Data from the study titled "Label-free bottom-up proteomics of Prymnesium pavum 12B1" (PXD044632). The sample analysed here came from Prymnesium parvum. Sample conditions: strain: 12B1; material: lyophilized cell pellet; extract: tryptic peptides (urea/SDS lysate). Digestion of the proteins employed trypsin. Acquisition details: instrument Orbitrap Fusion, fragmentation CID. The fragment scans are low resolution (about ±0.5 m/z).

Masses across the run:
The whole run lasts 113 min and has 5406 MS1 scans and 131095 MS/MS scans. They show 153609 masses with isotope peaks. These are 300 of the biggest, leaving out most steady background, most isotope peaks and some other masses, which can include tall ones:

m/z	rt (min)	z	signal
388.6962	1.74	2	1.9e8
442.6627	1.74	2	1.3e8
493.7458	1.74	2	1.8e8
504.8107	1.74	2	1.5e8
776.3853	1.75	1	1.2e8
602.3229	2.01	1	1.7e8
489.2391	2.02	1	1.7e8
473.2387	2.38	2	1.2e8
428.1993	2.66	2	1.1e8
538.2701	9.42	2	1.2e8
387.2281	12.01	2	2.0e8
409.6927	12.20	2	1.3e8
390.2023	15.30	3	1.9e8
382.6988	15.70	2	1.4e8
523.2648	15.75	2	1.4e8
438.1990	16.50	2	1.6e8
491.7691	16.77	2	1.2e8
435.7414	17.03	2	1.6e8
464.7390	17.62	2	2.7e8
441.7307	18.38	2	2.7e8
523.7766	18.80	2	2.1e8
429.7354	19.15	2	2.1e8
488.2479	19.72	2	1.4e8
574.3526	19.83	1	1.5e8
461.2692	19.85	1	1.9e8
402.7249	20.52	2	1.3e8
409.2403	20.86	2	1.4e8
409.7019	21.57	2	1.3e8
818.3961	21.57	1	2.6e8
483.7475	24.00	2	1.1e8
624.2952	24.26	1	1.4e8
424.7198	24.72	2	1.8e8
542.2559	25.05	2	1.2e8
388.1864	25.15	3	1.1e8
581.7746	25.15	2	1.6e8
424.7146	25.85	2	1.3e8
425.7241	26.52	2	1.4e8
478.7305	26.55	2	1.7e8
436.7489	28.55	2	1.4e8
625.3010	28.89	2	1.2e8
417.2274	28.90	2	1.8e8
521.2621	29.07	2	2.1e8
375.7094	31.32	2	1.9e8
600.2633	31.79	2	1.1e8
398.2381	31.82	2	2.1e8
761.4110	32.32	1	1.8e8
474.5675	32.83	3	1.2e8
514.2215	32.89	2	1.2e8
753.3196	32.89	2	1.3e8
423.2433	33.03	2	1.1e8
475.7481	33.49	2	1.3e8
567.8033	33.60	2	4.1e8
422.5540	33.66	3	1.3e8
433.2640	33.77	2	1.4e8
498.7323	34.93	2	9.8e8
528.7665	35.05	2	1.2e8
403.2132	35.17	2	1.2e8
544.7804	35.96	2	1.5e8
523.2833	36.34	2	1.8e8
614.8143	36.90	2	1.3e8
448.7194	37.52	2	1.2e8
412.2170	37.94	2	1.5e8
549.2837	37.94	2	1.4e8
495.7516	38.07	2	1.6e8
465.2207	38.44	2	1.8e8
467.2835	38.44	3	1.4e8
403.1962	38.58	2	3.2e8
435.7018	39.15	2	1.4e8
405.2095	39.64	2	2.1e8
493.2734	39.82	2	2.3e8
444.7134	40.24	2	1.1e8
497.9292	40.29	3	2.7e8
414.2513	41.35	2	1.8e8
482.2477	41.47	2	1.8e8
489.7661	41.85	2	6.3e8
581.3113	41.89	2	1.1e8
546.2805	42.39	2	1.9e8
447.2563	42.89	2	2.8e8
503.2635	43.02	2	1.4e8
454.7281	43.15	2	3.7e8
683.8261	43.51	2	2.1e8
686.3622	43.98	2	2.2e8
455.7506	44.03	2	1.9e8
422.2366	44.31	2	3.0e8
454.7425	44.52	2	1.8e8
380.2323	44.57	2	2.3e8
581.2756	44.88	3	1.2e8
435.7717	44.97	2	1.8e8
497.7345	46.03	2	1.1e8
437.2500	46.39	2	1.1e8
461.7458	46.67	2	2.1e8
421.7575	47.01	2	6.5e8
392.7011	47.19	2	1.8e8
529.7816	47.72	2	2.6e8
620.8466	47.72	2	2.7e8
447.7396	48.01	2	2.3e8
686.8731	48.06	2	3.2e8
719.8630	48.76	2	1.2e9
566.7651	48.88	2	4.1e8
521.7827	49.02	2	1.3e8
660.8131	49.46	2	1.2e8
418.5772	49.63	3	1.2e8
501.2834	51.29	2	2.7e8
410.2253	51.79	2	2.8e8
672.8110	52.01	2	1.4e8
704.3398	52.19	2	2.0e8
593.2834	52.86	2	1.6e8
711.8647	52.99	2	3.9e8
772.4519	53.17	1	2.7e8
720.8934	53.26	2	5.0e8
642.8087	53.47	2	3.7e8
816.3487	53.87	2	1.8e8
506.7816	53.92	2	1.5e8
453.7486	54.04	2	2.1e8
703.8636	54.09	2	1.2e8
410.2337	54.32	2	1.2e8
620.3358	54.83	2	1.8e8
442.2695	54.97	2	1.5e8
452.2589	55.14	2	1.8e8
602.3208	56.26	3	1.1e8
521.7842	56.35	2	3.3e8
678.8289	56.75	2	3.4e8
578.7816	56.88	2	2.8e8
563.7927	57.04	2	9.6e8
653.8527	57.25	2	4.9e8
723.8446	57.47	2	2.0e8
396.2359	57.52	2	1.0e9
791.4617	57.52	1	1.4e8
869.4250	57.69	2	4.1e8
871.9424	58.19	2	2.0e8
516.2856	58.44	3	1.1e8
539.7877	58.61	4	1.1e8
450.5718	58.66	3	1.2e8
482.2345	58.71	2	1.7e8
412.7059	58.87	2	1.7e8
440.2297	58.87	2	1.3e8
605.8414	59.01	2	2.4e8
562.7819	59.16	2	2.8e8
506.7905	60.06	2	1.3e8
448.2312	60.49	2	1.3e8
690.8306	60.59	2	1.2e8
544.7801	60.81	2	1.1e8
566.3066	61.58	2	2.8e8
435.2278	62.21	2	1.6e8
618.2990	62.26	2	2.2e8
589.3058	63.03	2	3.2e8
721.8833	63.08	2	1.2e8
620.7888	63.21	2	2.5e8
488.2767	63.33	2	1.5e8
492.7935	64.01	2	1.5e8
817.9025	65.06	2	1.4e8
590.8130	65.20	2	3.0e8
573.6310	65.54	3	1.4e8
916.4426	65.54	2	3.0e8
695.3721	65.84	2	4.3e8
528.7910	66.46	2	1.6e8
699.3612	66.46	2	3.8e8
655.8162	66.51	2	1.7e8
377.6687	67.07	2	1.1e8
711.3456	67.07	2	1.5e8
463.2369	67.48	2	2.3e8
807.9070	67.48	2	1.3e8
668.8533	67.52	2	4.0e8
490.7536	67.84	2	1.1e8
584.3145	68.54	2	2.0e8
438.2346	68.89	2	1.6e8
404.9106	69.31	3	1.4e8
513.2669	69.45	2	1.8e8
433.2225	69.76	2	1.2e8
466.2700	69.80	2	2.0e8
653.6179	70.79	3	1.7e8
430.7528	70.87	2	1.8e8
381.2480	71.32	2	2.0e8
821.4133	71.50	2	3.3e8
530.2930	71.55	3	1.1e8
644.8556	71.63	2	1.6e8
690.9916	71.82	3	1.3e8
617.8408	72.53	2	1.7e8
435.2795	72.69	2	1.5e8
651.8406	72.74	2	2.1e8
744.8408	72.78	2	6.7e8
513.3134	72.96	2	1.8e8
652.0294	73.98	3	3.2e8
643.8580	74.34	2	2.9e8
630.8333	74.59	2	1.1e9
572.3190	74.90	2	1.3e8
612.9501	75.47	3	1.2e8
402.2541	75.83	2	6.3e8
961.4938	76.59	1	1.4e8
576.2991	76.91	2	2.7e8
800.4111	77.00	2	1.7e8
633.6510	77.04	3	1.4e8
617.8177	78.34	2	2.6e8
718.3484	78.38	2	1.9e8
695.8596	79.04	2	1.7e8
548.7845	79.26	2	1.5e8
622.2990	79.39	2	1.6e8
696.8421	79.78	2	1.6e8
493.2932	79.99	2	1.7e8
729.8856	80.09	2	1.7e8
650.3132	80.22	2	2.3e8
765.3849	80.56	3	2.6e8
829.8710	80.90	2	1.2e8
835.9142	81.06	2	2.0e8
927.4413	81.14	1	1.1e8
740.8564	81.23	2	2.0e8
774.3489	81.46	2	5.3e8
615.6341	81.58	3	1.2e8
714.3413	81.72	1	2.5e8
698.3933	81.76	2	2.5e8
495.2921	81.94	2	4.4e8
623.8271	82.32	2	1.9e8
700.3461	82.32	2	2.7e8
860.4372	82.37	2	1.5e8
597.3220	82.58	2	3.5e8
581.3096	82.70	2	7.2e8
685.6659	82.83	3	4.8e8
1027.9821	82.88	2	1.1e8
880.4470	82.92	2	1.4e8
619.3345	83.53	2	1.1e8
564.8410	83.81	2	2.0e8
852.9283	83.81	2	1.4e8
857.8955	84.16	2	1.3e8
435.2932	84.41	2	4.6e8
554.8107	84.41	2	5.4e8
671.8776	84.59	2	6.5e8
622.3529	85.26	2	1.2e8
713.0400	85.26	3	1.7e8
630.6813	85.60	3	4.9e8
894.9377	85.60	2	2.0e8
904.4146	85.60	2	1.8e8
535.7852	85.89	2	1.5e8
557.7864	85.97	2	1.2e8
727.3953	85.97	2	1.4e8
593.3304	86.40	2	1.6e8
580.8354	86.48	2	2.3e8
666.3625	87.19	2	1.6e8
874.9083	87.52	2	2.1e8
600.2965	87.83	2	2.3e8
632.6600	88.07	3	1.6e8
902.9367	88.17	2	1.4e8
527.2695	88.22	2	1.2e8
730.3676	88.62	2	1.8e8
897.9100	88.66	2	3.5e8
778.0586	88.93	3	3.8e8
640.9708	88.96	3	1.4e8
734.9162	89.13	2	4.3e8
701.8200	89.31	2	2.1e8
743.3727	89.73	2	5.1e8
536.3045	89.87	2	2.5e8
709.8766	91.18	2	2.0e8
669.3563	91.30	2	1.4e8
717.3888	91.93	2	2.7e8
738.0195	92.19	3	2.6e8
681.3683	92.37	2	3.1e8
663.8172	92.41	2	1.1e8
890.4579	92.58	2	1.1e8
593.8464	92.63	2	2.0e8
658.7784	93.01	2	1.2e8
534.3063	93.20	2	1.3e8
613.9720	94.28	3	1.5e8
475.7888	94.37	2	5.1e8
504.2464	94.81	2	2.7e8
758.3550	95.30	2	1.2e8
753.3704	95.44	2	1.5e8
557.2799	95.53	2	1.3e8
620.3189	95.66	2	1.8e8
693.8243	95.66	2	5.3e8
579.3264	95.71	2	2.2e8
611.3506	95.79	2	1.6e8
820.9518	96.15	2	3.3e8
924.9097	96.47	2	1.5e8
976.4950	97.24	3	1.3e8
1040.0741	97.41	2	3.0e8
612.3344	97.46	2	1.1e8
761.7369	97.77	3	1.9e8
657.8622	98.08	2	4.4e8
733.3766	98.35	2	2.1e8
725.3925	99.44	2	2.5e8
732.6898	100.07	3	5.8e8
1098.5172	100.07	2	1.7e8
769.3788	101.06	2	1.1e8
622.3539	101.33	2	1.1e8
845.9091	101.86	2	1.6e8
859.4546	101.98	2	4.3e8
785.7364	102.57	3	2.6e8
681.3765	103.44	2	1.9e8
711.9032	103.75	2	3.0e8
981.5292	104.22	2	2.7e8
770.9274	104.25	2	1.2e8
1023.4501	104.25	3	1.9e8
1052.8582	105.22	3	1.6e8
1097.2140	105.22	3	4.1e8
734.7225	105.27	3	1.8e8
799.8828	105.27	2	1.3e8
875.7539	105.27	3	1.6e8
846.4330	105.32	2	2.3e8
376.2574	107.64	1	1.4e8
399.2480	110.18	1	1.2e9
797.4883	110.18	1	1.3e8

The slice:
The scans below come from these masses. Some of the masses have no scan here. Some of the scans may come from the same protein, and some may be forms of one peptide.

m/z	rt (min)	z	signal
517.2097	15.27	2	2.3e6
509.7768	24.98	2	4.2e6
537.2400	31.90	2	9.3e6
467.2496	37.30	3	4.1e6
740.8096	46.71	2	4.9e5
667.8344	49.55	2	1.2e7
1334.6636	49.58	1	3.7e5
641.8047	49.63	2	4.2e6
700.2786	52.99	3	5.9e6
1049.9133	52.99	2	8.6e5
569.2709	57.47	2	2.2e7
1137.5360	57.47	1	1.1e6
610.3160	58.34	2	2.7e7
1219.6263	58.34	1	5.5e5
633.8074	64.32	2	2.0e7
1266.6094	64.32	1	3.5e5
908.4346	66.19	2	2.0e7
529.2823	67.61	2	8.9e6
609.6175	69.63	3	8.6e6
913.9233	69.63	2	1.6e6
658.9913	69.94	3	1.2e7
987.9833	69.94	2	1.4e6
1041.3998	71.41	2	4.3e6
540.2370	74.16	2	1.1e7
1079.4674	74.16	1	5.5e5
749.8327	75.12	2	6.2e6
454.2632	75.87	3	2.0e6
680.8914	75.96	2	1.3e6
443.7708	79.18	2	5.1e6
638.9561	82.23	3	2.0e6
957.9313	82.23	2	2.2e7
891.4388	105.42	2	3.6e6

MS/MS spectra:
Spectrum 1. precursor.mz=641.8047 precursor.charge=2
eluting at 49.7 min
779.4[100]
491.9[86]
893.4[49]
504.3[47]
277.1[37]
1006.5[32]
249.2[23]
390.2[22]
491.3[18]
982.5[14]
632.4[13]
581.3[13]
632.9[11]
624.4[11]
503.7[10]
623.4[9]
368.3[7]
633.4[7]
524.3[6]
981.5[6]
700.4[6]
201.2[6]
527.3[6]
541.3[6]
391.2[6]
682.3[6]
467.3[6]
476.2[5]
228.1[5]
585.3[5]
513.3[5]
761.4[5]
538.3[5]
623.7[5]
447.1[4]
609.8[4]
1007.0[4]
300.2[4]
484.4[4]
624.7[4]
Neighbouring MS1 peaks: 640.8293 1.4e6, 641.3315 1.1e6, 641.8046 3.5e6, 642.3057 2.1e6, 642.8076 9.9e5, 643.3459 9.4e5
Peaks accounted for: 524.3 is y4; 581.3 is y5 +G; 682.3 is y6 +T; 779.4 is y7 +P; 893.4 is y8 +N; 1006.5 is y9 +L; 503.7 is y9 2+; 585.3 is y10 2+ +Y; 277.1 is b2 +IY; 390.2 is b3 +L; 504.3 is b4 +N; 761.4 is y7-H2O; 249.2 is a2; 476.2 is a4; 632.9 is parent-H2O 2+; 391.2 is b3 iso1
Peptide call: IYLNPTGSM(ox)DR
Confidence: 99%
Not ruled out: -
From: PSI domain-containing protein (AB1Y20_002843, A0AB34JA34)

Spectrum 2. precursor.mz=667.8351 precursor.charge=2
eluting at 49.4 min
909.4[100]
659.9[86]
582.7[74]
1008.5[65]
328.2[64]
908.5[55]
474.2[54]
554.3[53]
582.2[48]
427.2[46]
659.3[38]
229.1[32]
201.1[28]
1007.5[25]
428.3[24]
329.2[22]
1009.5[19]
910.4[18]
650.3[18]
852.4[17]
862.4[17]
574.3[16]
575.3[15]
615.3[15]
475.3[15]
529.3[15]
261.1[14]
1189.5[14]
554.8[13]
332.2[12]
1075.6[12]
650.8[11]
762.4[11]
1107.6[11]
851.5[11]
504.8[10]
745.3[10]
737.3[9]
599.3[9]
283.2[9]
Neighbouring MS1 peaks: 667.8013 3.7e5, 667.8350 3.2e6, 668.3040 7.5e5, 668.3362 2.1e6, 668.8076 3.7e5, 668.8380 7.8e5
Peaks accounted for: 261.1 is y2 +NK; 332.2 is y3 +A; 574.3 is y5 +NQ; 737.3 is y6 +Y; 851.5 is y7 +N; 908.5 is y8 +G; 1007.5 is y9 +V; 554.3 is y10 2+ +V; 229.1 is b2 +DI; 328.2 is b3 +V; 427.2 is b4 +V; 201.1 is a2
Peptide call: DIVVGNYNQANK
Confidence: 99%
Not ruled out: -
From: PSI domain-containing protein (AB1Y20_002843, A0AB34JA34)

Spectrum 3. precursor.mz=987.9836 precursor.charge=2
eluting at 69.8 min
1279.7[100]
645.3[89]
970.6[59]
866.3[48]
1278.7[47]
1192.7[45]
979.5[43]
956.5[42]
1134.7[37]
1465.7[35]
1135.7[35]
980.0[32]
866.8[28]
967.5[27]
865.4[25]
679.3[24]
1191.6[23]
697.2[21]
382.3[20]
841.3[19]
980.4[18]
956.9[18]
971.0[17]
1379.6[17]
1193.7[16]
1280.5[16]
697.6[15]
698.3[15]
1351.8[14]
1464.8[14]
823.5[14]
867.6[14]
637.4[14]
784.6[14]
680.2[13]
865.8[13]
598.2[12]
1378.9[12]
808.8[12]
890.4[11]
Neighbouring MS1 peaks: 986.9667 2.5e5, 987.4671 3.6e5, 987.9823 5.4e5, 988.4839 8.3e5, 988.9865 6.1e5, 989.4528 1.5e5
Peaks accounted for: 865.4 is y8; 1134.7 is y11 +PAT; 1191.6 is y12 +G; 1278.7 is y13 +S; 1464.8 is y15 +SV; 866.3 is y17 2+ +HE; 382.3 is b3 +MIH; 598.2 is b5 +ES; 697.2 is b6 +V; 841.3 is b8 +SG; 679.3 is b6-H2O; 823.5 is b8-H2O; 980.0 is parent-NH3 2+; 680.2 is b6-H2O iso1
Peptide call: MIHESVSGPATGTAFLSNR
Confidence: 99%
Not ruled out: -
From: PSI domain-containing protein (AB1Y20_002843, A0AB34JA34)

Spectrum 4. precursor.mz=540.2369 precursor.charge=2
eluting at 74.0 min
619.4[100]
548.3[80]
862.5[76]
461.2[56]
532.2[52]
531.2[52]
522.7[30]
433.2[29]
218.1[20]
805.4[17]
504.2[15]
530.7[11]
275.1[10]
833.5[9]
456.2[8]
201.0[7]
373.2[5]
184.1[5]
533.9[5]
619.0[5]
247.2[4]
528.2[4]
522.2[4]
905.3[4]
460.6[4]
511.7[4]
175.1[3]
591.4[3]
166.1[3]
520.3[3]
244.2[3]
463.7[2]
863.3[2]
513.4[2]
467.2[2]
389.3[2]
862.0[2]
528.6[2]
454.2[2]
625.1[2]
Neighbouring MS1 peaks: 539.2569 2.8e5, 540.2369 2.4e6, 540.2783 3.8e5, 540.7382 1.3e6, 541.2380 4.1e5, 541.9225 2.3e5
Peaks accounted for: 175.1 is y1 +R; 548.3 is y4 +PFE; 619.4 is y5 +A; 805.4 is y6 +W; 862.5 is y7 +G; 511.7 is y8 2+ +C(cam); 218.1 is b2 +GC(cam); 275.1 is b3 +G; 461.2 is b4 +W; 532.2 is b5 +A; 905.3 is b8 +PFE; 201.0 is b2-NH3; 247.2 is a3; 504.2 is a5; 433.2 is a4 or y3-H2O; 531.2 is parent-H2O 2+; 863.3 is y7 iso1
Peptide call: GC(cam)GWAPFER
Confidence: 99%
Not ruled out: -
From: PSI domain-containing protein (AB1Y20_002843, A0AB34JA34)

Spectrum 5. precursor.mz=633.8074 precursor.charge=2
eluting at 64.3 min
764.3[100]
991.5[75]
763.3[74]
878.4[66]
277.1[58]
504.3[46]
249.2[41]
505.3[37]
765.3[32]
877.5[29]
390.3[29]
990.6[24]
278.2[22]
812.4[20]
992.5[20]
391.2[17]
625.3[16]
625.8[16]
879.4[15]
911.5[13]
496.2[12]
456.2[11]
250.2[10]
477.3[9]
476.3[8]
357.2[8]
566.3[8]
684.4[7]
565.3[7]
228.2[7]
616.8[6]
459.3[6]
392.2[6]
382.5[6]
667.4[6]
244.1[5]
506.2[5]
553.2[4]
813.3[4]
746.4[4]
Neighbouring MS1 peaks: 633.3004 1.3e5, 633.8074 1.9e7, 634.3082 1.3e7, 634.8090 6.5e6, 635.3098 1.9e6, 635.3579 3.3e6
Relative to scan 1, this peptide measures about 15.99 Da lighter. Recurring here: that scan's b2, b3 and b4. Moved by the same mass: that scan's y5 to 565.3, y7 to 763.3, y8 to 877.5, y9 to 990.6.
Peaks accounted for: 565.3 is y5; 763.3 is y7 +PT; 877.5 is y8 +N; 990.6 is y9 +L; 277.1 is b2 +IY; 390.3 is b3 +L; 504.3 is b4 +N; 746.4 is y7-NH3; 684.4 is b6-H2O; 249.2 is a2; 476.3 is a4
Peptide call: IYLNPTGSMDR
Confidence: 90%
Not ruled out: -
From: PSI domain-containing protein (AB1Y20_002843, A0AB34JA34)

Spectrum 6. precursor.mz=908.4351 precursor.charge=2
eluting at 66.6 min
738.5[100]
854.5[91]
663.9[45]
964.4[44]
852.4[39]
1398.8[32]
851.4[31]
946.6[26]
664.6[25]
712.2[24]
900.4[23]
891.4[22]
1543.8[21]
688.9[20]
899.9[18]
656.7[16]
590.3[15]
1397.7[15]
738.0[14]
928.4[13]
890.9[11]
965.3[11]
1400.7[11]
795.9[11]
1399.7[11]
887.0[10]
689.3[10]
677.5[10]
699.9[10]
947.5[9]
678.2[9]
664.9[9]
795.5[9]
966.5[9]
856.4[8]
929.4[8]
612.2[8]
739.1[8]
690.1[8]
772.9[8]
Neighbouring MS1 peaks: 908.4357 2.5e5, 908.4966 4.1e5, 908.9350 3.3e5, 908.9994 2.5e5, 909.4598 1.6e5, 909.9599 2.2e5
Peaks accounted for: 590.3 is y5; 677.5 is y6 +S; 851.4 is y8 +SS; 964.4 is y9 +I; 852.4 is b8; 946.6 is y9-H2O; 965.3 is y9 iso1
Peptide call: FDSVSSQTISSSSLNTR
Confidence: 90%
Not ruled out: -
From: PSI domain-containing protein (AB1Y20_002843, A0AB34JA34)

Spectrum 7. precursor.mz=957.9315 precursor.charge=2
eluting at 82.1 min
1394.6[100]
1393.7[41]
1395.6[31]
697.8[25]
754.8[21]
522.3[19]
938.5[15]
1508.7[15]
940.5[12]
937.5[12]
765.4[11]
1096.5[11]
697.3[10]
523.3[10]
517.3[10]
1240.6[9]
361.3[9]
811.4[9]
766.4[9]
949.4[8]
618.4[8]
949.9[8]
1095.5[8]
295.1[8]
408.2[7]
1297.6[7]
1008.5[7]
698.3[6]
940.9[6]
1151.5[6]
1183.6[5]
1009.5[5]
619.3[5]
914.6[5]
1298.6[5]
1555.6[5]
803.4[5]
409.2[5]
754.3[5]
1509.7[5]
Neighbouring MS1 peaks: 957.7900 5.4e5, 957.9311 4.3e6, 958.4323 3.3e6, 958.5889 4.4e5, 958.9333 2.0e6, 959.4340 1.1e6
Peaks accounted for: 361.3 is y3 +EGR; 517.3 is y5 +GV; 618.4 is y6 +T; 765.4 is y7 +F; 937.5 is y9 +GD; 1008.5 is y10 +A; 1095.5 is y11 +S; 1393.7 is y15; 697.8 is y15 2+; 754.8 is y16 2+ +N; 295.1 is b2 +MY; 408.2 is b3 +L; 522.3 is b4 +N; 619.3 is b5 +P; 1297.6 is b13; 803.4 is b8-NH3; 1009.5 is y10 iso1; 1298.6 is b13 iso1
Peptide call: MYLNPGGSSAGDFTGVEGR
Confidence: 99%
Not ruled out: -
From: PSI domain-containing protein (AB1Y20_002843, A0AB34JA34)

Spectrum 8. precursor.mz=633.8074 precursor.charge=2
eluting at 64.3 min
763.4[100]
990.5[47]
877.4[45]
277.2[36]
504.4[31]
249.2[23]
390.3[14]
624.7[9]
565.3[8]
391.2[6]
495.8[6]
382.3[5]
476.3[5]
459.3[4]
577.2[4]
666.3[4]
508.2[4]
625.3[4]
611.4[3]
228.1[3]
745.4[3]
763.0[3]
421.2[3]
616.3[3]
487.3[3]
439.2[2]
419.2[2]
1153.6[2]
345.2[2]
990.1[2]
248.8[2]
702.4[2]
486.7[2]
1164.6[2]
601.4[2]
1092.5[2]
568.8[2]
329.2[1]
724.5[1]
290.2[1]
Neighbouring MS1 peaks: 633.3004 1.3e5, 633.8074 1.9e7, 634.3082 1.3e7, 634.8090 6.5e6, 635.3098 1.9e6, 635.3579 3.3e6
The same precursor as scan 5 and at about the same time. The peaks in common include scan 5's b2, b3, b4, y5, y7, y8 and y9.
Peaks accounted for: 290.2 is y2 +DR; 421.2 is y3 +M; 508.2 is y4 +S; 565.3 is y5 +G; 666.3 is y6 +T; 763.4 is y7 +P; 382.3 is y7 2+; 877.4 is y8 +N; 439.2 is y8 2+; 990.5 is y9 +L; 495.8 is y9 2+; 1153.6 is y10 +Y; 577.2 is y10 2+; 277.2 is b2 +IY; 390.3 is b3 +L; 504.4 is b4 +N; 601.4 is b5 +P; 702.4 is b6 +T; 745.4 is y7-H2O; 487.3 is b4-NH3; 249.2 is a2; 476.3 is a4; 624.7 is parent-H2O 2+
Peptide call: IYLNPTGSMDR
Confidence: 99%
Not ruled out: -
From: PSI domain-containing protein (AB1Y20_002843, A0AB34JA34)

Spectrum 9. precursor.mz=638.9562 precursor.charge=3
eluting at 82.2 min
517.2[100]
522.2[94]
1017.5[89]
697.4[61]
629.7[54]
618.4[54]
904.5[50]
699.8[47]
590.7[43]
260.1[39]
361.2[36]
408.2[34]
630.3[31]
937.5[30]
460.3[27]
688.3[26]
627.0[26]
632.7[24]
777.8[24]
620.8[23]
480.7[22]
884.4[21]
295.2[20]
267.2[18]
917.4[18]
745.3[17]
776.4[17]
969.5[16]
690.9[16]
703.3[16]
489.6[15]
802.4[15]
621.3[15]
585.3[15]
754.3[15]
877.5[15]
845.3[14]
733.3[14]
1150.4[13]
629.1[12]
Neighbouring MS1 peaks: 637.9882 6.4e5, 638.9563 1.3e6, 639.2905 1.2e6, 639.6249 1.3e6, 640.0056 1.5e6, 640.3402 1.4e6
Same neutral mass as scan 7, at another charge and at about the same time. Recurring here: that scan's b2, b3, b4, y3, y5, y6, y9 and y15 2+.
Peaks accounted for: 361.2 is y3 +EGR; 460.3 is y4 +V; 517.2 is y5 +G; 618.4 is y6 +T; 937.5 is y9 +GDF; 620.8 is y13 2+; 697.4 is y15 2+ +PG; 754.3 is y16 2+ +N; 295.2 is b2 +MY; 408.2 is b3 +L; 522.2 is b4 +N; 733.3 is b7 +PGG; 489.6 is b10 2+ +SSA; 1150.4 is b12 +GD; 699.8 is b14 2+ +FT; 777.8 is b16 2+ +GV; 688.3 is y15-H2O 2+; 745.3 is y16-H2O 2+; 480.7 is b10-H2O 2+; 1017.5 is b11-H2O; 690.9 is b14-H2O 2+; 267.2 is a2
Peptide call: MYLNPGGSSAGDFTGVEGR
Confidence: 99%
Not ruled out: -
From: PSI domain-containing protein (AB1Y20_002843, A0AB34JA34)

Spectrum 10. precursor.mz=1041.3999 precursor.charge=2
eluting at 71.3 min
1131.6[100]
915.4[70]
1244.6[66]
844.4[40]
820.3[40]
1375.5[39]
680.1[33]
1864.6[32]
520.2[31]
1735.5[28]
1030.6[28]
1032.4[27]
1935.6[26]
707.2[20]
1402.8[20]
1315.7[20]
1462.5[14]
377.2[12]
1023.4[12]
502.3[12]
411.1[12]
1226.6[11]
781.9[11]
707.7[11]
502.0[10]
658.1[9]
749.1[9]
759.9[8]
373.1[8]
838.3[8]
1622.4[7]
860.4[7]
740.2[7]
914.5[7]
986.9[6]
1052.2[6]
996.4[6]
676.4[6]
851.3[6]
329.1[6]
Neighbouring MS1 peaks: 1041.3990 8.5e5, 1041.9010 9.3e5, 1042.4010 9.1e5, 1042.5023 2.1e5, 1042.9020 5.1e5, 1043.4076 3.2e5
Peaks accounted for: 707.2 is y6; 844.4 is y7 +H; 915.4 is y8 +A; 1030.6 is y9 +D; 1131.6 is y10 +T; 1244.6 is y11 +L; 1315.7 is y12 +A; 658.1 is y12 2+; 1402.8 is y13 +S; 781.9 is y14 2+ +C(cam); 520.2 is b4; 680.1 is b5 +C(cam); 838.3 is b7 +SA; 1052.2 is b9 +LT; 1375.5 is b12 +DAH; 1462.5 is b13 +S; 1622.4 is b14 +C(cam); 1735.5 is b15 +I; 1864.6 is b16 +E; 1935.6 is b17 +A; 329.1 is y3-H2O; 1226.6 is y11-H2O; 373.1 is b3-H2O; 502.3 is b4-H2O; 749.1 is b6-H2O; 820.3 is b7-H2O; 1032.4 is parent-H2O 2+
Peptide call: C(pyrocam)C(cam)SEC(cam)SALTDAHSC(cam)IEAK
Confidence: 75%
Not ruled out: something else 25%
From: PSI domain-containing protein (AB1Y20_002843, A0AB34JA34), if the peptide is right

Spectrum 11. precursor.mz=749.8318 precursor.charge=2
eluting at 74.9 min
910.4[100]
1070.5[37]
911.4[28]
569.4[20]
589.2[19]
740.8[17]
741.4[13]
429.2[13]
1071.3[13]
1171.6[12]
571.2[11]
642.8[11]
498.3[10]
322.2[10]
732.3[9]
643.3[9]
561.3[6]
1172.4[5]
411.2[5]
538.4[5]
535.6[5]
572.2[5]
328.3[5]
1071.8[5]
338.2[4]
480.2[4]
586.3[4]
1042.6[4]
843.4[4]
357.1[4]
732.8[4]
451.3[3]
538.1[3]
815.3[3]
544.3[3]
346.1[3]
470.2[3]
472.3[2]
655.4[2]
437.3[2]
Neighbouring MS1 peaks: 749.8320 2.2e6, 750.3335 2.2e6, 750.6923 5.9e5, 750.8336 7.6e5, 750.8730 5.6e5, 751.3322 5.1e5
Peaks accounted for: 338.2 is y2 +YR; 451.3 is y3 +I; 538.4 is y4 +S; 910.4 is y7 +PC(cam)D; 1070.5 is y8 +C(cam); 1171.6 is y9 +T; 586.3 is y9 2+; 642.8 is y10 2+ +L; 328.3 is b3 +VDL; 429.2 is b4 +T; 589.2 is b5 +C(cam); 411.2 is b4-H2O; 571.2 is b5-H2O; 561.3 is a5; 740.8 is parent-H2O 2+; 572.2 is b5-H2O iso1; 911.4 is y7 iso1; 1071.3 is y8 iso1; 1172.4 is y9 iso1
Peptide call: VDLTC(cam)PC(cam)DSIYR
Confidence: 99%
Not ruled out: -
From: PSI domain-containing protein (AB1Y20_002843, A0AB34JA34)

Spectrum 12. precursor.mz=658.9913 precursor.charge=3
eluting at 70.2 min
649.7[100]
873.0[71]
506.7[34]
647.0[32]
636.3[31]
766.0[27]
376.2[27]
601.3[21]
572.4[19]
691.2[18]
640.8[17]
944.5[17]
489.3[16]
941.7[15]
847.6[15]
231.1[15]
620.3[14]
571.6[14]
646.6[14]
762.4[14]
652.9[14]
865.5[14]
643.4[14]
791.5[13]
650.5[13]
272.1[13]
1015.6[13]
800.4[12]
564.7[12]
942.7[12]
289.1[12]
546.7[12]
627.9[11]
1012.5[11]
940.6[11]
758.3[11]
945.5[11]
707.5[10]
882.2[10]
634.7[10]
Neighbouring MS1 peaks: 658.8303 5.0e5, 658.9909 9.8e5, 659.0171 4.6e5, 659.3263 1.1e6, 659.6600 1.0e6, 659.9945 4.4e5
Peaks accounted for: 289.1 is y2 +NR; 376.2 is y3 +S; 489.3 is y4 +L; 636.3 is y5 +F; 707.5 is y6 +A; 865.5 is y8 +GT; 634.7 is b13 2+; 800.4 is b16 2+ +AFL; 272.1 is y2-NH3; 546.7 is b11-H2O 2+; 791.5 is b16-H2O 2+ or y7-NH3
Peptide call: MIHESVSGPATGTAFLSNR
Confidence: 90%
Not ruled out: -
From: PSI domain-containing protein (AB1Y20_002843, A0AB34JA34)

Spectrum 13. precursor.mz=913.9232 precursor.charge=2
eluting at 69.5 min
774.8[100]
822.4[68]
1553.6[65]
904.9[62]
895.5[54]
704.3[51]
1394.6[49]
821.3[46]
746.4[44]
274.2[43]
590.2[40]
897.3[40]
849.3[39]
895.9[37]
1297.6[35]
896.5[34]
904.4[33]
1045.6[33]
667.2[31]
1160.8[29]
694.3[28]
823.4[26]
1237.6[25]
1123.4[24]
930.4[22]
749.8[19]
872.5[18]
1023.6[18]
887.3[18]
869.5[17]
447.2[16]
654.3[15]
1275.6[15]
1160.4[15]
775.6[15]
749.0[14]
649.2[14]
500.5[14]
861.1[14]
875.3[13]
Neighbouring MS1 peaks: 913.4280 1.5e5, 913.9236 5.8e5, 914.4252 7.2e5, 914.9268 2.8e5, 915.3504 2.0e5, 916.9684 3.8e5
Peaks accounted for: 274.2 is y2 +VR; 590.2 is y6; 704.3 is y7 +N; 930.4 is y9 +LI; 1045.6 is y10 +D; 1160.4 is y11 +D; 1297.6 is y12 +H; 1394.6 is y13 +P; 746.4 is y14 2+ +P; 774.8 is y15 2+ +G; 667.2 is b6; 897.3 is b8 +DD; 1123.4 is b10 +LI; 1237.6 is b11 +N; 1553.6 is b15; 649.2 is b6-H2O; 904.9 is parent-H2O 2+
Peptide call: FMGPPHDDLINGGSDVR
Confidence: 99%
Not ruled out: -
From: PSI domain-containing protein (AB1Y20_002843, A0AB34JA34)

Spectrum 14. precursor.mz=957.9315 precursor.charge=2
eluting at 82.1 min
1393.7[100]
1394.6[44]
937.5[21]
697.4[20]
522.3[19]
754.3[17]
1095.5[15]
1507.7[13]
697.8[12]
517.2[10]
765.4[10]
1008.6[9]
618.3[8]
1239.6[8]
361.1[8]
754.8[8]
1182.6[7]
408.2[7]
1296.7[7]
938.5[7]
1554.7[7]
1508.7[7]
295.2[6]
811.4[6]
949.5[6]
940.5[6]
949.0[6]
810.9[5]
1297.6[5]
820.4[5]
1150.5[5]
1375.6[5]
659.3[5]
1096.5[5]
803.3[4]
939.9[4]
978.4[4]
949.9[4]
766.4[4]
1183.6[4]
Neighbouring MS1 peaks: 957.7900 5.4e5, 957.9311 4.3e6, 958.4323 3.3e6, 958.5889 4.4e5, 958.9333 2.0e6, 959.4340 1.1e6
The same precursor as scan 7 and at about the same time. Shared peaks include that scan's y6, y7, y9, y10, y11, y15, y15 2+ and y16 2+.
Peaks accounted for: 361.1 is y3 +EGR; 517.2 is y5 +GV; 618.3 is y6 +T; 765.4 is y7 +F; 937.5 is y9 +GD; 1008.6 is y10 +A; 1095.5 is y11 +S; 1182.6 is y12 +S; 1239.6 is y13 +G; 1296.7 is y14 +G; 1393.7 is y15 +P; 697.4 is y15 2+; 1507.7 is y16 +N; 754.3 is y16 2+; 810.9 is y17 2+ +L; 295.2 is b2 +MY; 408.2 is b3 +L; 522.3 is b4 +N; 820.4 is b8; 978.4 is b10 +SA; 1150.5 is b12 +GD; 1554.7 is b16; 1375.6 is y15-H2O; 659.3 is b6-NH3; 803.3 is b8-NH3; 949.0 is parent-H2O 2+; 766.4 is y7 iso1; 938.5 is y9 iso1; 1096.5 is y11 iso1; 1183.6 is y12 iso1; 1394.6 is y15 iso1; 1508.7 is y16 iso1
Peptide call: MYLNPGGSSAGDFTGVEGR
Confidence: 99%
Not ruled out: -
From: PSI domain-containing protein (AB1Y20_002843, A0AB34JA34)

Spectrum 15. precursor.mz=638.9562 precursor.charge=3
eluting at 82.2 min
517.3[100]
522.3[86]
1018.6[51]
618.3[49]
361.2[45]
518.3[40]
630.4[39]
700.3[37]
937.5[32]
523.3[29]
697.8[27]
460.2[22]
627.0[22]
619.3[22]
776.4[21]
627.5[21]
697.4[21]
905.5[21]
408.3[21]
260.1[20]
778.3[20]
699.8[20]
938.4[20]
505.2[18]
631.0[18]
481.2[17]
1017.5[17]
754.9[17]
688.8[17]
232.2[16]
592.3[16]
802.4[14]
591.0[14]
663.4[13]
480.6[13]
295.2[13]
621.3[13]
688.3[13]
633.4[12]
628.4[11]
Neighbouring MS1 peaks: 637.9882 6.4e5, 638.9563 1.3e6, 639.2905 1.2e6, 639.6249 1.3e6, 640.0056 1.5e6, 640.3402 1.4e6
Same precursor as scan 9 and at about the same time. Shared peaks include that scan's b4, b14 2+, y3, y4, y5, y6, y9 and y15 2+.
Peaks accounted for: 232.2 is y2 +GR; 361.2 is y3 +E; 460.2 is y4 +V; 517.3 is y5 +G; 618.3 is y6 +T; 937.5 is y9 +GDF; 697.8 is y15 2+; 295.2 is b2 +MY; 408.3 is b3 +L; 522.3 is b4 +N; 699.8 is b14 2+; 688.3 is y15-H2O 2+; 633.4 is parent-H2O 3+; 523.3 is b4 iso1; 938.4 is y9 iso1
Peptide call: MYLNPGGSSAGDFTGVEGR
Confidence: 99%
Not ruled out: -
From: PSI domain-containing protein (AB1Y20_002843, A0AB34JA34)

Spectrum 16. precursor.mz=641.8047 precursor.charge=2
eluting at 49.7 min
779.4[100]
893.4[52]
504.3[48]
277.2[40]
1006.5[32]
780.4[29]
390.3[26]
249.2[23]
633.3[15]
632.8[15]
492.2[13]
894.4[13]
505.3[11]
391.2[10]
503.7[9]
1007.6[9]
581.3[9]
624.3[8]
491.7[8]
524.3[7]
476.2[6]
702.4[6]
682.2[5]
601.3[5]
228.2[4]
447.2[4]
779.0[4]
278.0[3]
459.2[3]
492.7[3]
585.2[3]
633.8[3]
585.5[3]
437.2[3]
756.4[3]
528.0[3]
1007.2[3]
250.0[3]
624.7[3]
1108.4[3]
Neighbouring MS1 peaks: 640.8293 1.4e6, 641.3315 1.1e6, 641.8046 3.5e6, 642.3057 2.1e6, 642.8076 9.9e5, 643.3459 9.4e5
Same precursor as scan 1 and at about the same time. Shared peaks include that scan's y4, y5, y6, y7, y8, y9, y9 2+ and y10 2+.
Peaks accounted for: 437.2 is y3 +M(ox)DR; 524.3 is y4 +S; 581.3 is y5 +G; 682.2 is y6 +T; 779.4 is y7 +P; 893.4 is y8 +N; 447.2 is y8 2+; 1006.5 is y9 +L; 503.7 is y9 2+; 585.5 is y10 2+ +Y; 277.2 is b2 +IY; 390.3 is b3 +L; 504.3 is b4 +N; 601.3 is b5 +P; 702.4 is b6 +T; 1108.4 is b10; 249.2 is a2; 632.8 is parent-H2O 2+; 391.2 is b3 iso1; 505.3 is b4 iso1; 780.4 is y7 iso1; 894.4 is y8 iso1
Peptide call: IYLNPTGSM(ox)DR
Confidence: 99%
Not ruled out: -
From: PSI domain-containing protein (AB1Y20_002843, A0AB34JA34)

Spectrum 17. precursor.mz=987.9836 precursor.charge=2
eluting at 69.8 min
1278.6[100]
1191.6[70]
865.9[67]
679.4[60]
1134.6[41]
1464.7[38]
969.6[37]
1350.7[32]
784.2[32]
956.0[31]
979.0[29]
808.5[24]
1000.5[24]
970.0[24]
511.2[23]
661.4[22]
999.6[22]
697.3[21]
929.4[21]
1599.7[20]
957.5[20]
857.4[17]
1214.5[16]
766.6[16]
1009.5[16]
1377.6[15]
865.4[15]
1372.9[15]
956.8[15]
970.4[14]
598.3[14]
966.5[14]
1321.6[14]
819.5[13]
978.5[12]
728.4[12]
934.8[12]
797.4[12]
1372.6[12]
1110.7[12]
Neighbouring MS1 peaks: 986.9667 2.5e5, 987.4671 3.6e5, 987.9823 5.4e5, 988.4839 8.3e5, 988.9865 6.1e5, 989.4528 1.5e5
The same precursor as scan 3 and at about the same time. The peaks in common include that scan's b5, b6, y8, y11, y12, y13, y15 and y17 2+.
Peaks accounted for: 808.5 is y7; 865.4 is y8 +G; 966.5 is y9 +T; 1134.6 is y11 +PA; 1191.6 is y12 +G; 1278.6 is y13 +S; 1377.6 is y14 +V; 1464.7 is y15 +S; 797.4 is y16 2+ +E; 865.9 is y17 2+ +H; 511.2 is b4; 598.3 is b5 +S; 697.3 is b6 +V; 784.2 is b7 +S; 1009.5 is b10 +GPA; 1599.7 is b16; 679.4 is b6-H2O; 1321.6 is b14-H2O; 979.0 is parent-H2O 2+
Peptide call: MIHESVSGPATGTAFLSNR
Confidence: 99%
Not ruled out: -
From: PSI domain-containing protein (AB1Y20_002843, A0AB34JA34)

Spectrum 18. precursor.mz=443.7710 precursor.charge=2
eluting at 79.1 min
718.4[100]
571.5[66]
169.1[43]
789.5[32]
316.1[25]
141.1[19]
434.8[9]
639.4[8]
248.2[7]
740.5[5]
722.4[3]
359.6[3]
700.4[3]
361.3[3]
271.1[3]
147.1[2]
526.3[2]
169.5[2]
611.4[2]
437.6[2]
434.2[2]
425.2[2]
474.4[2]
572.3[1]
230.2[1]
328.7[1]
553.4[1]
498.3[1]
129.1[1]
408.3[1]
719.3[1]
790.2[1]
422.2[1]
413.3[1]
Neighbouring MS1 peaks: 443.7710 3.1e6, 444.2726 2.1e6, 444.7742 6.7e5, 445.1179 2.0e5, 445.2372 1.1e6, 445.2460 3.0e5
Peaks accounted for: 147.1 is y1 +K; 248.2 is y2 +T; 361.3 is y3 +L; 571.5 is y5 +PL; 718.4 is y6 +F; 359.6 is y6 2+; 789.5 is y7 +A; 169.1 is b2 +PA; 316.1 is b3 +F; 413.3 is b4 +P; 526.3 is b5 +L; 639.4 is b6 +L; 740.5 is b7 +T; 700.4 is y6-H2O; 722.4 is b7-H2O; 141.1 is a2; 434.8 is parent-H2O 2+; 572.3 is y5 iso1; 719.3 is y6 iso1
Peptide call: PAFPLLTK
Confidence: 99%
Not ruled out: -
From: PSI domain-containing protein (AB1Y20_002843, A0AB34JA34)

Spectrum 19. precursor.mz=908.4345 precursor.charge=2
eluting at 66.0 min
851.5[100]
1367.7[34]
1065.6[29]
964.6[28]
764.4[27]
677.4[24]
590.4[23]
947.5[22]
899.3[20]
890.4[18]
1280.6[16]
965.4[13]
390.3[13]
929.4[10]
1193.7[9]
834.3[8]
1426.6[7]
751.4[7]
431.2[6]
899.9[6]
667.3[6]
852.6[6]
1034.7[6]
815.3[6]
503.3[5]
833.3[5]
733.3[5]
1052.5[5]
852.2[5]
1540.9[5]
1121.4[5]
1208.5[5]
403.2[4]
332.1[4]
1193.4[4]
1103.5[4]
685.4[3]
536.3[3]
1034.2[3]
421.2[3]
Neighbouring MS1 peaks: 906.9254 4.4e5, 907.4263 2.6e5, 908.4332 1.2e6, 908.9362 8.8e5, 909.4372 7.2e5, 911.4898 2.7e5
The same precursor as scan 6. The peaks in common include that scan's y5, y6, y8 and y9.
Peaks accounted for: 390.3 is y3 +NTR; 503.3 is y4 +L; 590.4 is y5 +S; 677.4 is y6 +S; 764.4 is y7 +S; 851.5 is y8 +S; 964.6 is y9 +I; 1065.6 is y10 +T; 1193.7 is y11 +Q; 1280.6 is y12 +S; 1367.7 is y13 +S; 536.3 is b5; 751.4 is b7 +SQ; 1052.5 is b10 +TIS; 1426.6 is b14; 1540.9 is b15 +N; 833.3 is y8-H2O; 332.1 is b3-H2O; 431.2 is b4-H2O; 733.3 is b7-H2O; 834.3 is b8-H2O; 1034.7 is b10-H2O; 1121.4 is b11-H2O; 1208.5 is b12-H2O; 421.2 is a4; 947.5 is b9-H2O or y9-NH3; 899.3 is parent-H2O 2+
Peptide call: FDSVSSQTISSSSLNTR
Confidence: 99%
Not ruled out: -
From: PSI domain-containing protein (AB1Y20_002843, A0AB34JA34)

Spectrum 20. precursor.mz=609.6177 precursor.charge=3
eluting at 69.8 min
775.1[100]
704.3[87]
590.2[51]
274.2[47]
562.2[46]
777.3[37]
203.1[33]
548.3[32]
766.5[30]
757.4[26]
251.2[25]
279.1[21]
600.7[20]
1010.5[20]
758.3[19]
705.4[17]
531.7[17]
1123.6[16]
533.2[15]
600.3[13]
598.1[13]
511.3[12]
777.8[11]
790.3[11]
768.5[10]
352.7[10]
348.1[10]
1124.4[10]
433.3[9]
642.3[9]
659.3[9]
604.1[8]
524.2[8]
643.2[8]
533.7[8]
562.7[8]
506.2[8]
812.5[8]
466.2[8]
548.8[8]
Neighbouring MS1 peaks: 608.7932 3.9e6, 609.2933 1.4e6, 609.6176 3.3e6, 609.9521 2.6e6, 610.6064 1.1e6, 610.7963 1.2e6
The same neutral mass as scan 13, in a different charge state and at about the same time. The peaks in common include scan 13's b10, y2, y6, y7 and y15 2+.
Peaks accounted for: 274.2 is y2 +VR; 533.2 is y5 +GSD; 590.2 is y6 +G; 704.3 is y7 +N; 352.7 is y7 2+; 775.1 is y15 2+; 279.1 is b2 +FM; 433.3 is b4 +GP; 1010.5 is b9; 506.2 is b9 2+; 1123.6 is b10 +I; 562.2 is b10 2+; 777.3 is b15 2+; 768.5 is b15-H2O 2+; 251.2 is a2; 705.4 is y7 iso1; 1124.4 is b10 iso1
Peptide call: FMGPPHDDLINGGSDVR
Confidence: 99%
Not ruled out: -
From: PSI domain-containing protein (AB1Y20_002843, A0AB34JA34)

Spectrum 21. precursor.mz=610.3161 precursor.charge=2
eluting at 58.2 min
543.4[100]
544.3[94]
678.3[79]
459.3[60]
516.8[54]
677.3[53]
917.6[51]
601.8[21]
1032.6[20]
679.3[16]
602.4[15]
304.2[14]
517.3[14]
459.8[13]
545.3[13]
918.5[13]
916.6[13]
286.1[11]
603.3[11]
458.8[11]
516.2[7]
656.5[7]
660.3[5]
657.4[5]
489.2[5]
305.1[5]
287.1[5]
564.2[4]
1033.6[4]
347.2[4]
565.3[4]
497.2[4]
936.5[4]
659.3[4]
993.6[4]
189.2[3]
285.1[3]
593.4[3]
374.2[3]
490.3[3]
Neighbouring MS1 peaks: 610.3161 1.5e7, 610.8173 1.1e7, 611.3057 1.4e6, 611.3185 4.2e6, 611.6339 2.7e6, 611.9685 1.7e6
Peaks accounted for: 347.2 is y3 +TAR; 543.4 is y5 +PV; 656.5 is y6 +I; 916.6 is y8 +PY; 458.8 is y8 2+; 189.2 is b2 +ST; 304.2 is b3 +D; 564.2 is b5 +PY; 677.3 is b6 +I; 286.1 is b3-H2O; 659.3 is b6-H2O; 660.3 is b6-NH3
Peptide call: STDPYIPVTAR
Confidence: 99%
Not ruled out: -
From: PSI domain-containing protein (AB1Y20_002843, A0AB34JA34)

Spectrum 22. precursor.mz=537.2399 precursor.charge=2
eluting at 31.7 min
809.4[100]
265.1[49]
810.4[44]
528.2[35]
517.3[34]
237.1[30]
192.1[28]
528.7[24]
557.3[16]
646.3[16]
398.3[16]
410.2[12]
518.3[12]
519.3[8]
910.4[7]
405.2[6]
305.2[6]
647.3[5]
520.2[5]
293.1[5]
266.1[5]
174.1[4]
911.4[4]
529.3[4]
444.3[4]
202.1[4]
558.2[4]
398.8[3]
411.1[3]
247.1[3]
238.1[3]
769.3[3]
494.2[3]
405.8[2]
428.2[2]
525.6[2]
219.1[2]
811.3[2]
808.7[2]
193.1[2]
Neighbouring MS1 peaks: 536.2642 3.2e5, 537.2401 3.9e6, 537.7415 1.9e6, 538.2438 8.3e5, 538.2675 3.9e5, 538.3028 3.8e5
Peaks accounted for: 305.2 is y3 +TGK; 517.3 is y5 +PD; 646.3 is y6 +E; 809.4 is y7 +Y; 405.2 is y7 2+; 910.4 is y8 +T; 265.1 is b2 +YT; 428.2 is b3 +Y; 557.3 is b4 +E; 769.3 is b6 +PD; 247.1 is b2-H2O; 410.2 is b3-H2O; 237.1 is a2; 528.2 is parent-H2O 2+; 518.3 is y5 iso1; 558.2 is b4 iso1; 647.3 is y6 iso1; 810.4 is y7 iso1; 911.4 is y8 iso1
Peptide call: YTYEPDTGK
Confidence: 99%
Not ruled out: -
From: PSI domain-containing protein (AB1Y20_002843, A0AB34JA34)

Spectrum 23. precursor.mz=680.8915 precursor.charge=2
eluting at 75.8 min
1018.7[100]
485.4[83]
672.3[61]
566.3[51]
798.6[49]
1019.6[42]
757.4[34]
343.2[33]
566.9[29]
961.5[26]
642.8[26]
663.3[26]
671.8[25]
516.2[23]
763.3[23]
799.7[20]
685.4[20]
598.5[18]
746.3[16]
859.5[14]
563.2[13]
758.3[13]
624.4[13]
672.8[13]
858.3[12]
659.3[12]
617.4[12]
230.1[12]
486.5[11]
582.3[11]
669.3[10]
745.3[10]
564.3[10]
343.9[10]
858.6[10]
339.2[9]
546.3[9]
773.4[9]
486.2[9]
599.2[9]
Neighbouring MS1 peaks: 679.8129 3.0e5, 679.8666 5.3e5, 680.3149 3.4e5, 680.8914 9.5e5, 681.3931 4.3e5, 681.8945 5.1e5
Peaks accounted for: 485.4 is y4; 598.5 is y5 +I; 685.4 is y6 +S; 798.6 is y7 +L; 961.5 is y8 +Y; 1018.7 is y9 +G; 566.3 is y10 2+ +I; 230.1 is b2 +ND; 343.2 is b3 +I; 563.2 is b5 +GY; 763.3 is b7 +LS; 546.3 is b5-NH3; 659.3 is b6-NH3; 745.3 is b7-H2O; 746.3 is b7-NH3; 859.5 is b8-NH3; 672.3 is parent-H2O 2+; 799.7 is y7 iso1; 1019.6 is y9 iso1
Peptide call: NDIGYLSIPIKK
Confidence: 99%
Not ruled out: -
From: PSI domain-containing protein (AB1Y20_002843, A0AB34JA34)

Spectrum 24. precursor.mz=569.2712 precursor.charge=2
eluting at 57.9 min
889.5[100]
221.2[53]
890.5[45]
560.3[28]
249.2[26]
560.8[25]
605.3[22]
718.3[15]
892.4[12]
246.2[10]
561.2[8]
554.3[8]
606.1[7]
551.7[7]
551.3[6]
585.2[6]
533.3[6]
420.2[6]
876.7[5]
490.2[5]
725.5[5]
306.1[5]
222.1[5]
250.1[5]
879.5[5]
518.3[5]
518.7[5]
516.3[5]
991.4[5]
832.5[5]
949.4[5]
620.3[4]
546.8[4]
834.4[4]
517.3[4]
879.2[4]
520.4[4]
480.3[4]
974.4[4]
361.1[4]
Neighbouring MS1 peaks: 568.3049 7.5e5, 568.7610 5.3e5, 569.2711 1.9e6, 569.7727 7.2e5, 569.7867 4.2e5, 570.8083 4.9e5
Peaks accounted for: 246.2 is y2 +VK; 361.1 is y3 +D; 490.2 is y4 +E; 605.3 is y5 +D; 718.3 is y6 +I; 832.5 is y7 +N; 889.5 is y8 +G; 249.2 is b2 +TF; 306.1 is b3 +G; 420.2 is b4 +N; 533.3 is b5 +I; 892.4 is b8 +DED; 991.4 is b9 +V; 516.3 is b5-NH3; 974.4 is b9-NH3; 221.2 is a2; 620.3 is a6; 560.3 is parent-H2O 2+; 606.1 is y5 iso1; 890.5 is y8 iso1
Peptide call: TFGNIDEDVK
Confidence: 99%
Not ruled out: -
From: PSI domain-containing protein (AB1Y20_002843, A0AB34JA34)

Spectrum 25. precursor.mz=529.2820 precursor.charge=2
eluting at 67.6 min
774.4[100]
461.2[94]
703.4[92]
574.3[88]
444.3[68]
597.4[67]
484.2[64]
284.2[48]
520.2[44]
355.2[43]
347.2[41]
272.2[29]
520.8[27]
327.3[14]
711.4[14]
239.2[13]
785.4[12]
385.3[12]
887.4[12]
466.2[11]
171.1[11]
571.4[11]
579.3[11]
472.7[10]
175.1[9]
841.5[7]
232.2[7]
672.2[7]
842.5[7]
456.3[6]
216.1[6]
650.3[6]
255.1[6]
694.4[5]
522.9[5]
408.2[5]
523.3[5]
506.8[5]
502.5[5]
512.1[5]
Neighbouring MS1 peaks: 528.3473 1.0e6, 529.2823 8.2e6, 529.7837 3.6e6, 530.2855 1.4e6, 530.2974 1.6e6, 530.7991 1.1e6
Peaks accounted for: 175.1 is y1 +R; 574.3 is y5; 703.4 is y6 +E; 887.4 is y8 +SP; 444.3 is y8 2+; 171.1 is b2 +GL; 355.2 is b4 +SP; 484.2 is b5 +E; 466.2 is b5-H2O; 327.3 is a4; 456.3 is a5; 520.2 is parent-H2O 2+
Peptide call: GLSPEQIASR
Confidence: 15%
Not ruled out: GLSPEIQASR 10%; something else 75%
From: DUF218 domain-containing protein (AB1Y20_011732, A0AB34IHD1), if the peptide is right

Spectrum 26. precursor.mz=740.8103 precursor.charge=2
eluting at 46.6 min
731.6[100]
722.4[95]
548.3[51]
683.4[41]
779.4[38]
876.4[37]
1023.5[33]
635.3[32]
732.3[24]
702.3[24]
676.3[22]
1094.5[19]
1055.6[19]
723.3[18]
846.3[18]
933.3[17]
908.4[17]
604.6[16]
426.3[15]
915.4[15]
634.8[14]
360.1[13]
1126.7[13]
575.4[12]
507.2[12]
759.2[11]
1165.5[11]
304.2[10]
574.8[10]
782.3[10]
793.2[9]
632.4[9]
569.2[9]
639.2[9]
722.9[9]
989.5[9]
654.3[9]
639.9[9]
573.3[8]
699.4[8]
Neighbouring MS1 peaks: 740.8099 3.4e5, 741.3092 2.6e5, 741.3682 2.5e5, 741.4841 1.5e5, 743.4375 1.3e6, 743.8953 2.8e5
Peaks accounted for: 304.2 is y2 +ER; 548.3 is y4 +PF; 635.3 is y5 +S; 722.4 is y6 +S; 779.4 is y7 +G; 908.4 is y8 +E; 1023.5 is y9 +D; 1094.5 is y10 +A; 1165.5 is y11 +A; 573.3 is b6; 702.3 is b7 +E; 759.2 is b8 +G; 846.3 is b9 +S; 933.3 is b10 +S; 915.4 is b10-H2O; 731.6 is parent-H2O 2+
Peptide call: ADEAADEGSSPFER
Confidence: 99%
Not ruled out: -
From: WW domain-containing protein (AB1Y20_007451, A0AB34IXZ4)

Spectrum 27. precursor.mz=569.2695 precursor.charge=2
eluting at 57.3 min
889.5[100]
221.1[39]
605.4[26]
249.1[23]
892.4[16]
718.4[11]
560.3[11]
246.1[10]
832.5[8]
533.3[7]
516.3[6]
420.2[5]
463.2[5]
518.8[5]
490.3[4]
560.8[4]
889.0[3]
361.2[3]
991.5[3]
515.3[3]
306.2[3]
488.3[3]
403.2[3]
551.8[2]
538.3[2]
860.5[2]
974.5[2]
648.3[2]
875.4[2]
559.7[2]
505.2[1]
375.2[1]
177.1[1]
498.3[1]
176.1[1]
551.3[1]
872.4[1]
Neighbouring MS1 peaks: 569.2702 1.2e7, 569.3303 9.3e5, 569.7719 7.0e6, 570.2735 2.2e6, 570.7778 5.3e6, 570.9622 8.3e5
The same precursor as scan 24. Shared peaks include that scan's b9, y2, y3, y4, y5, y6, y7 and y8.
Peaks accounted for: 246.1 is y2 +VK; 361.2 is y3 +D; 490.3 is y4 +E; 605.4 is y5 +D; 718.4 is y6 +I; 832.5 is y7 +N; 889.5 is y8 +G; 518.8 is y9 2+ +F; 249.1 is b2 +TF; 306.2 is b3 +G; 420.2 is b4 +N; 533.3 is b5 +I; 648.3 is b6 +D; 892.4 is b8 +ED; 991.5 is b9 +V; 403.2 is b4-NH3; 515.3 is b5-H2O; 516.3 is b5-NH3; 875.4 is b8-NH3; 974.5 is b9-NH3; 221.1 is a2; 560.3 is parent-H2O 2+
Peptide call: TFGNIDEDVK
Confidence: 99%
Not ruled out: -
From: PSI domain-containing protein (AB1Y20_002843, A0AB34JA34)

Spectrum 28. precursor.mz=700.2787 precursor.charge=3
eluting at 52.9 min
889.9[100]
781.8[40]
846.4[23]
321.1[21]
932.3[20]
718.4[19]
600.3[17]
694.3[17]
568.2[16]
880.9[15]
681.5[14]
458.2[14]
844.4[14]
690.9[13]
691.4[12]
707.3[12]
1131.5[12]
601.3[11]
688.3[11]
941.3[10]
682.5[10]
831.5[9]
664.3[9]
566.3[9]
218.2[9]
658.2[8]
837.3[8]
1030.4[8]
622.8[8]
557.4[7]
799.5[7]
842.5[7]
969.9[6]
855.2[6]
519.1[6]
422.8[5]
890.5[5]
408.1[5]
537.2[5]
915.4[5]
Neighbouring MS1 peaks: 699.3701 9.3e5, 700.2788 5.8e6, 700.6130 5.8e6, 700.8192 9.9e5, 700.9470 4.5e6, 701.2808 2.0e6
Peaks accounted for: 218.2 is y2 +AK; 707.3 is y6; 844.4 is y7 +H; 422.8 is y7 2+; 915.4 is y8 +A; 458.2 is y8 2+; 1030.4 is y9 +D; 1131.5 is y10 +T; 566.3 is y10 2+; 622.8 is y11 2+ +L; 658.2 is y12 2+ +A; 781.8 is y14 2+ +C(cam)S; 846.4 is y15 2+ +E; 889.9 is y16 2+ +S; 969.9 is y17 2+ +C(cam); 321.1 is b2 +C(cam)C(cam); 408.1 is b3 +S; 537.2 is b4 +E; 855.2 is b7 +C(cam)SA; 941.3 is b16 2+; 557.4 is y10-H2O 2+; 880.9 is y16-H2O 2+; 519.1 is b4-H2O; 932.3 is b16-H2O 2+; 837.3 is b7-H2O or y15-H2O 2+; 694.3 is parent-H2O 3+
Peptide call: C(cam)C(cam)SEC(cam)SALTDAHSC(cam)IEAK
Confidence: 99%
Not ruled out: -
From: PSI domain-containing protein (AB1Y20_002843, A0AB34JA34)

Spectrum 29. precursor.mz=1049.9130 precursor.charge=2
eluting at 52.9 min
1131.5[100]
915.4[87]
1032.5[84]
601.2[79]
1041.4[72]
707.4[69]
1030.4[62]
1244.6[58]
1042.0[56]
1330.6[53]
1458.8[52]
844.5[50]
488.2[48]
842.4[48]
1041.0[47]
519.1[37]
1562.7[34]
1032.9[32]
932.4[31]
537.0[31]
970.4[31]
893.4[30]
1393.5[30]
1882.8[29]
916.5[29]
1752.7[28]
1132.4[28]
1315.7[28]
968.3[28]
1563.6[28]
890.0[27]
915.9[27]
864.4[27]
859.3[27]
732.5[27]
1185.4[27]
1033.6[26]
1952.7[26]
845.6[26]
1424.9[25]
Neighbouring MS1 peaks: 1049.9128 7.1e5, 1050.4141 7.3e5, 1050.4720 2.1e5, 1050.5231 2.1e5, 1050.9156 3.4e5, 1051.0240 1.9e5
Same neutral mass as scan 28, in a different charge state and at about the same time. The peaks in common include scan 28's y6, y7, y8, y9, y10 and y16 2+.
Peaks accounted for: 707.4 is y6; 844.5 is y7 +H; 915.4 is y8 +A; 1030.4 is y9 +D; 1131.5 is y10 +T; 1244.6 is y11 +L; 1315.7 is y12 +A; 1562.7 is y14 +C(cam)S; 890.0 is y16 2+ +SE; 968.3 is b8; 1752.7 is b15; 1952.7 is b17 +EA; 519.1 is b4-H2O; 1041.0 is parent-H2O 2+; 845.6 is y7 iso1; 1132.4 is y10 iso1; 1563.6 is y14 iso1
Peptide call: C(cam)C(cam)SEC(cam)SALTDAHSC(cam)IEAK
Confidence: 99%
Not ruled out: -
From: PSI domain-containing protein (AB1Y20_002843, A0AB34JA34)

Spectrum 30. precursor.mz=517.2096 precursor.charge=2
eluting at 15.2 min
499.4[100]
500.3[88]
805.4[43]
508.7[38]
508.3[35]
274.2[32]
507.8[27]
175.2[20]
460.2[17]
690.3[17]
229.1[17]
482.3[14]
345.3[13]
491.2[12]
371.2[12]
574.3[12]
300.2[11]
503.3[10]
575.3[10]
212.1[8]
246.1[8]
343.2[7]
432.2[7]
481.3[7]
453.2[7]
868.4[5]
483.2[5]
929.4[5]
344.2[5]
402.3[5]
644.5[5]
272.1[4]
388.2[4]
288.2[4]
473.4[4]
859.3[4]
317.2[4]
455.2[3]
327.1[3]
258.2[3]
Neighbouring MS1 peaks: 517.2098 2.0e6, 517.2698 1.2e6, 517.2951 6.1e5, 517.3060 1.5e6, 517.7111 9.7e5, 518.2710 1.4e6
Peaks accounted for: 175.2 is y1 +R; 288.2 is y2 +L; 345.3 is y3 +G; 575.3 is y5 +DD; 690.3 is y6 +D; 805.4 is y7 +D; 229.1 is b2 +NN; 344.2 is b3 +D; 574.3 is b5 +DD; 859.3 is b8 +DGL; 212.1 is b2-NH3; 327.1 is b3-NH3; 460.2 is y4 or y8 2+; 508.3 is parent-H2O 2+
Peptide call: NNDDDDGLR
Confidence: 99%
Not ruled out: -
From: PSI domain-containing protein (AB1Y20_002843, A0AB34JA34)

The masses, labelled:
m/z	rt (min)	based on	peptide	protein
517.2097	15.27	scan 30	NNDDDDGLR	PSI domain-containing protein (A0AB34JA34)
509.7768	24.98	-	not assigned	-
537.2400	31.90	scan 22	YTYEPDTGK	PSI domain-containing protein (A0AB34JA34)
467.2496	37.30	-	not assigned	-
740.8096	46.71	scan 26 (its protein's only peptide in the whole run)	ADEAADEGSSPFER	WW domain-containing protein (A0AB34IXZ4) (rests on one peptide)
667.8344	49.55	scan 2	DIVVGNYNQANK	PSI domain-containing protein (A0AB34JA34)
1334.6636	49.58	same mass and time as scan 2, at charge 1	DIVVGNYNQANK	PSI domain-containing protein (A0AB34JA34)
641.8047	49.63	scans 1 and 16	IYLNPTGSM(ox)DR	PSI domain-containing protein (A0AB34JA34)
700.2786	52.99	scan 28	C(cam)C(cam)SEC(cam)SALTDAHSC(cam)IEAK	PSI domain-containing protein (A0AB34JA34)
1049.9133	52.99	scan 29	C(cam)C(cam)SEC(cam)SALTDAHSC(cam)IEAK	PSI domain-containing protein (A0AB34JA34)
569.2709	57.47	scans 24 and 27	TFGNIDEDVK	PSI domain-containing protein (A0AB34JA34)
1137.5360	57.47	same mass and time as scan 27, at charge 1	TFGNIDEDVK	PSI domain-containing protein (A0AB34JA34)
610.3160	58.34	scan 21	STDPYIPVTAR	PSI domain-containing protein (A0AB34JA34)
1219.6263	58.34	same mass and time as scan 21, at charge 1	STDPYIPVTAR	PSI domain-containing protein (A0AB34JA34)
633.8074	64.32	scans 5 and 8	IYLNPTGSMDR	PSI domain-containing protein (A0AB34JA34)
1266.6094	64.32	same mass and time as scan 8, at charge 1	IYLNPTGSMDR	PSI domain-containing protein (A0AB34JA34)
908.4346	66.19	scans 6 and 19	FDSVSSQTISSSSLNTR	PSI domain-containing protein (A0AB34JA34)
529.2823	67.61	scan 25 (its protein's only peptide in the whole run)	GLSPEQIASR (only a guess)	DUF218 domain-containing protein (A0AB34IHD1), if the peptide is right (rests on one peptide)
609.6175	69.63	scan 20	FMGPPHDDLINGGSDVR	PSI domain-containing protein (A0AB34JA34)
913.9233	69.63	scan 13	FMGPPHDDLINGGSDVR	PSI domain-containing protein (A0AB34JA34)
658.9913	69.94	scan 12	MIHESVSGPATGTAFLSNR	PSI domain-containing protein (A0AB34JA34)
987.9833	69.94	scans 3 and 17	MIHESVSGPATGTAFLSNR	PSI domain-containing protein (A0AB34JA34)
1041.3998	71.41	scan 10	C(pyrocam)C(cam)SEC(cam)SALTDAHSC(cam)IEAK (uncertain)	PSI domain-containing protein (A0AB34JA34), if the peptide is right
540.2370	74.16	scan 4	GC(cam)GWAPFER	PSI domain-containing protein (A0AB34JA34)
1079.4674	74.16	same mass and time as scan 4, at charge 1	GC(cam)GWAPFER	PSI domain-containing protein (A0AB34JA34)
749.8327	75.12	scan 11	VDLTC(cam)PC(cam)DSIYR	PSI domain-containing protein (A0AB34JA34)
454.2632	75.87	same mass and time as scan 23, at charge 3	NDIGYLSIPIKK	PSI domain-containing protein (A0AB34JA34)
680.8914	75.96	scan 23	NDIGYLSIPIKK	PSI domain-containing protein (A0AB34JA34)
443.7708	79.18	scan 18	PAFPLLTK	PSI domain-containing protein (A0AB34JA34)
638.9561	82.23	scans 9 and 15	MYLNPGGSSAGDFTGVEGR	PSI domain-containing protein (A0AB34JA34)
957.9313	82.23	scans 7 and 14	MYLNPGGSSAGDFTGVEGR	PSI domain-containing protein (A0AB34JA34)
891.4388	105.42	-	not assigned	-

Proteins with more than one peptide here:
- Scans 1, 2, 3, 4, 5, 6, 7, 8, 9, 11, 12, 13, 14, 15, 16, 17, 18, 19, 20, 21, 22, 23, 24, 27, 28, 29 and 30: 15 peptides of PSI domain-containing protein (AB1Y20_002843, A0AB34JA34). These scans cover residues 752-780, 805-815, 878-894, 961-972, 1162-1172, 1451-1459, 1573-1618, 1746-1754, 1862-1878, 1946-1957, 2015-2022 and 2053-2064 of its 2154 residues. Scan 10 may belong here too.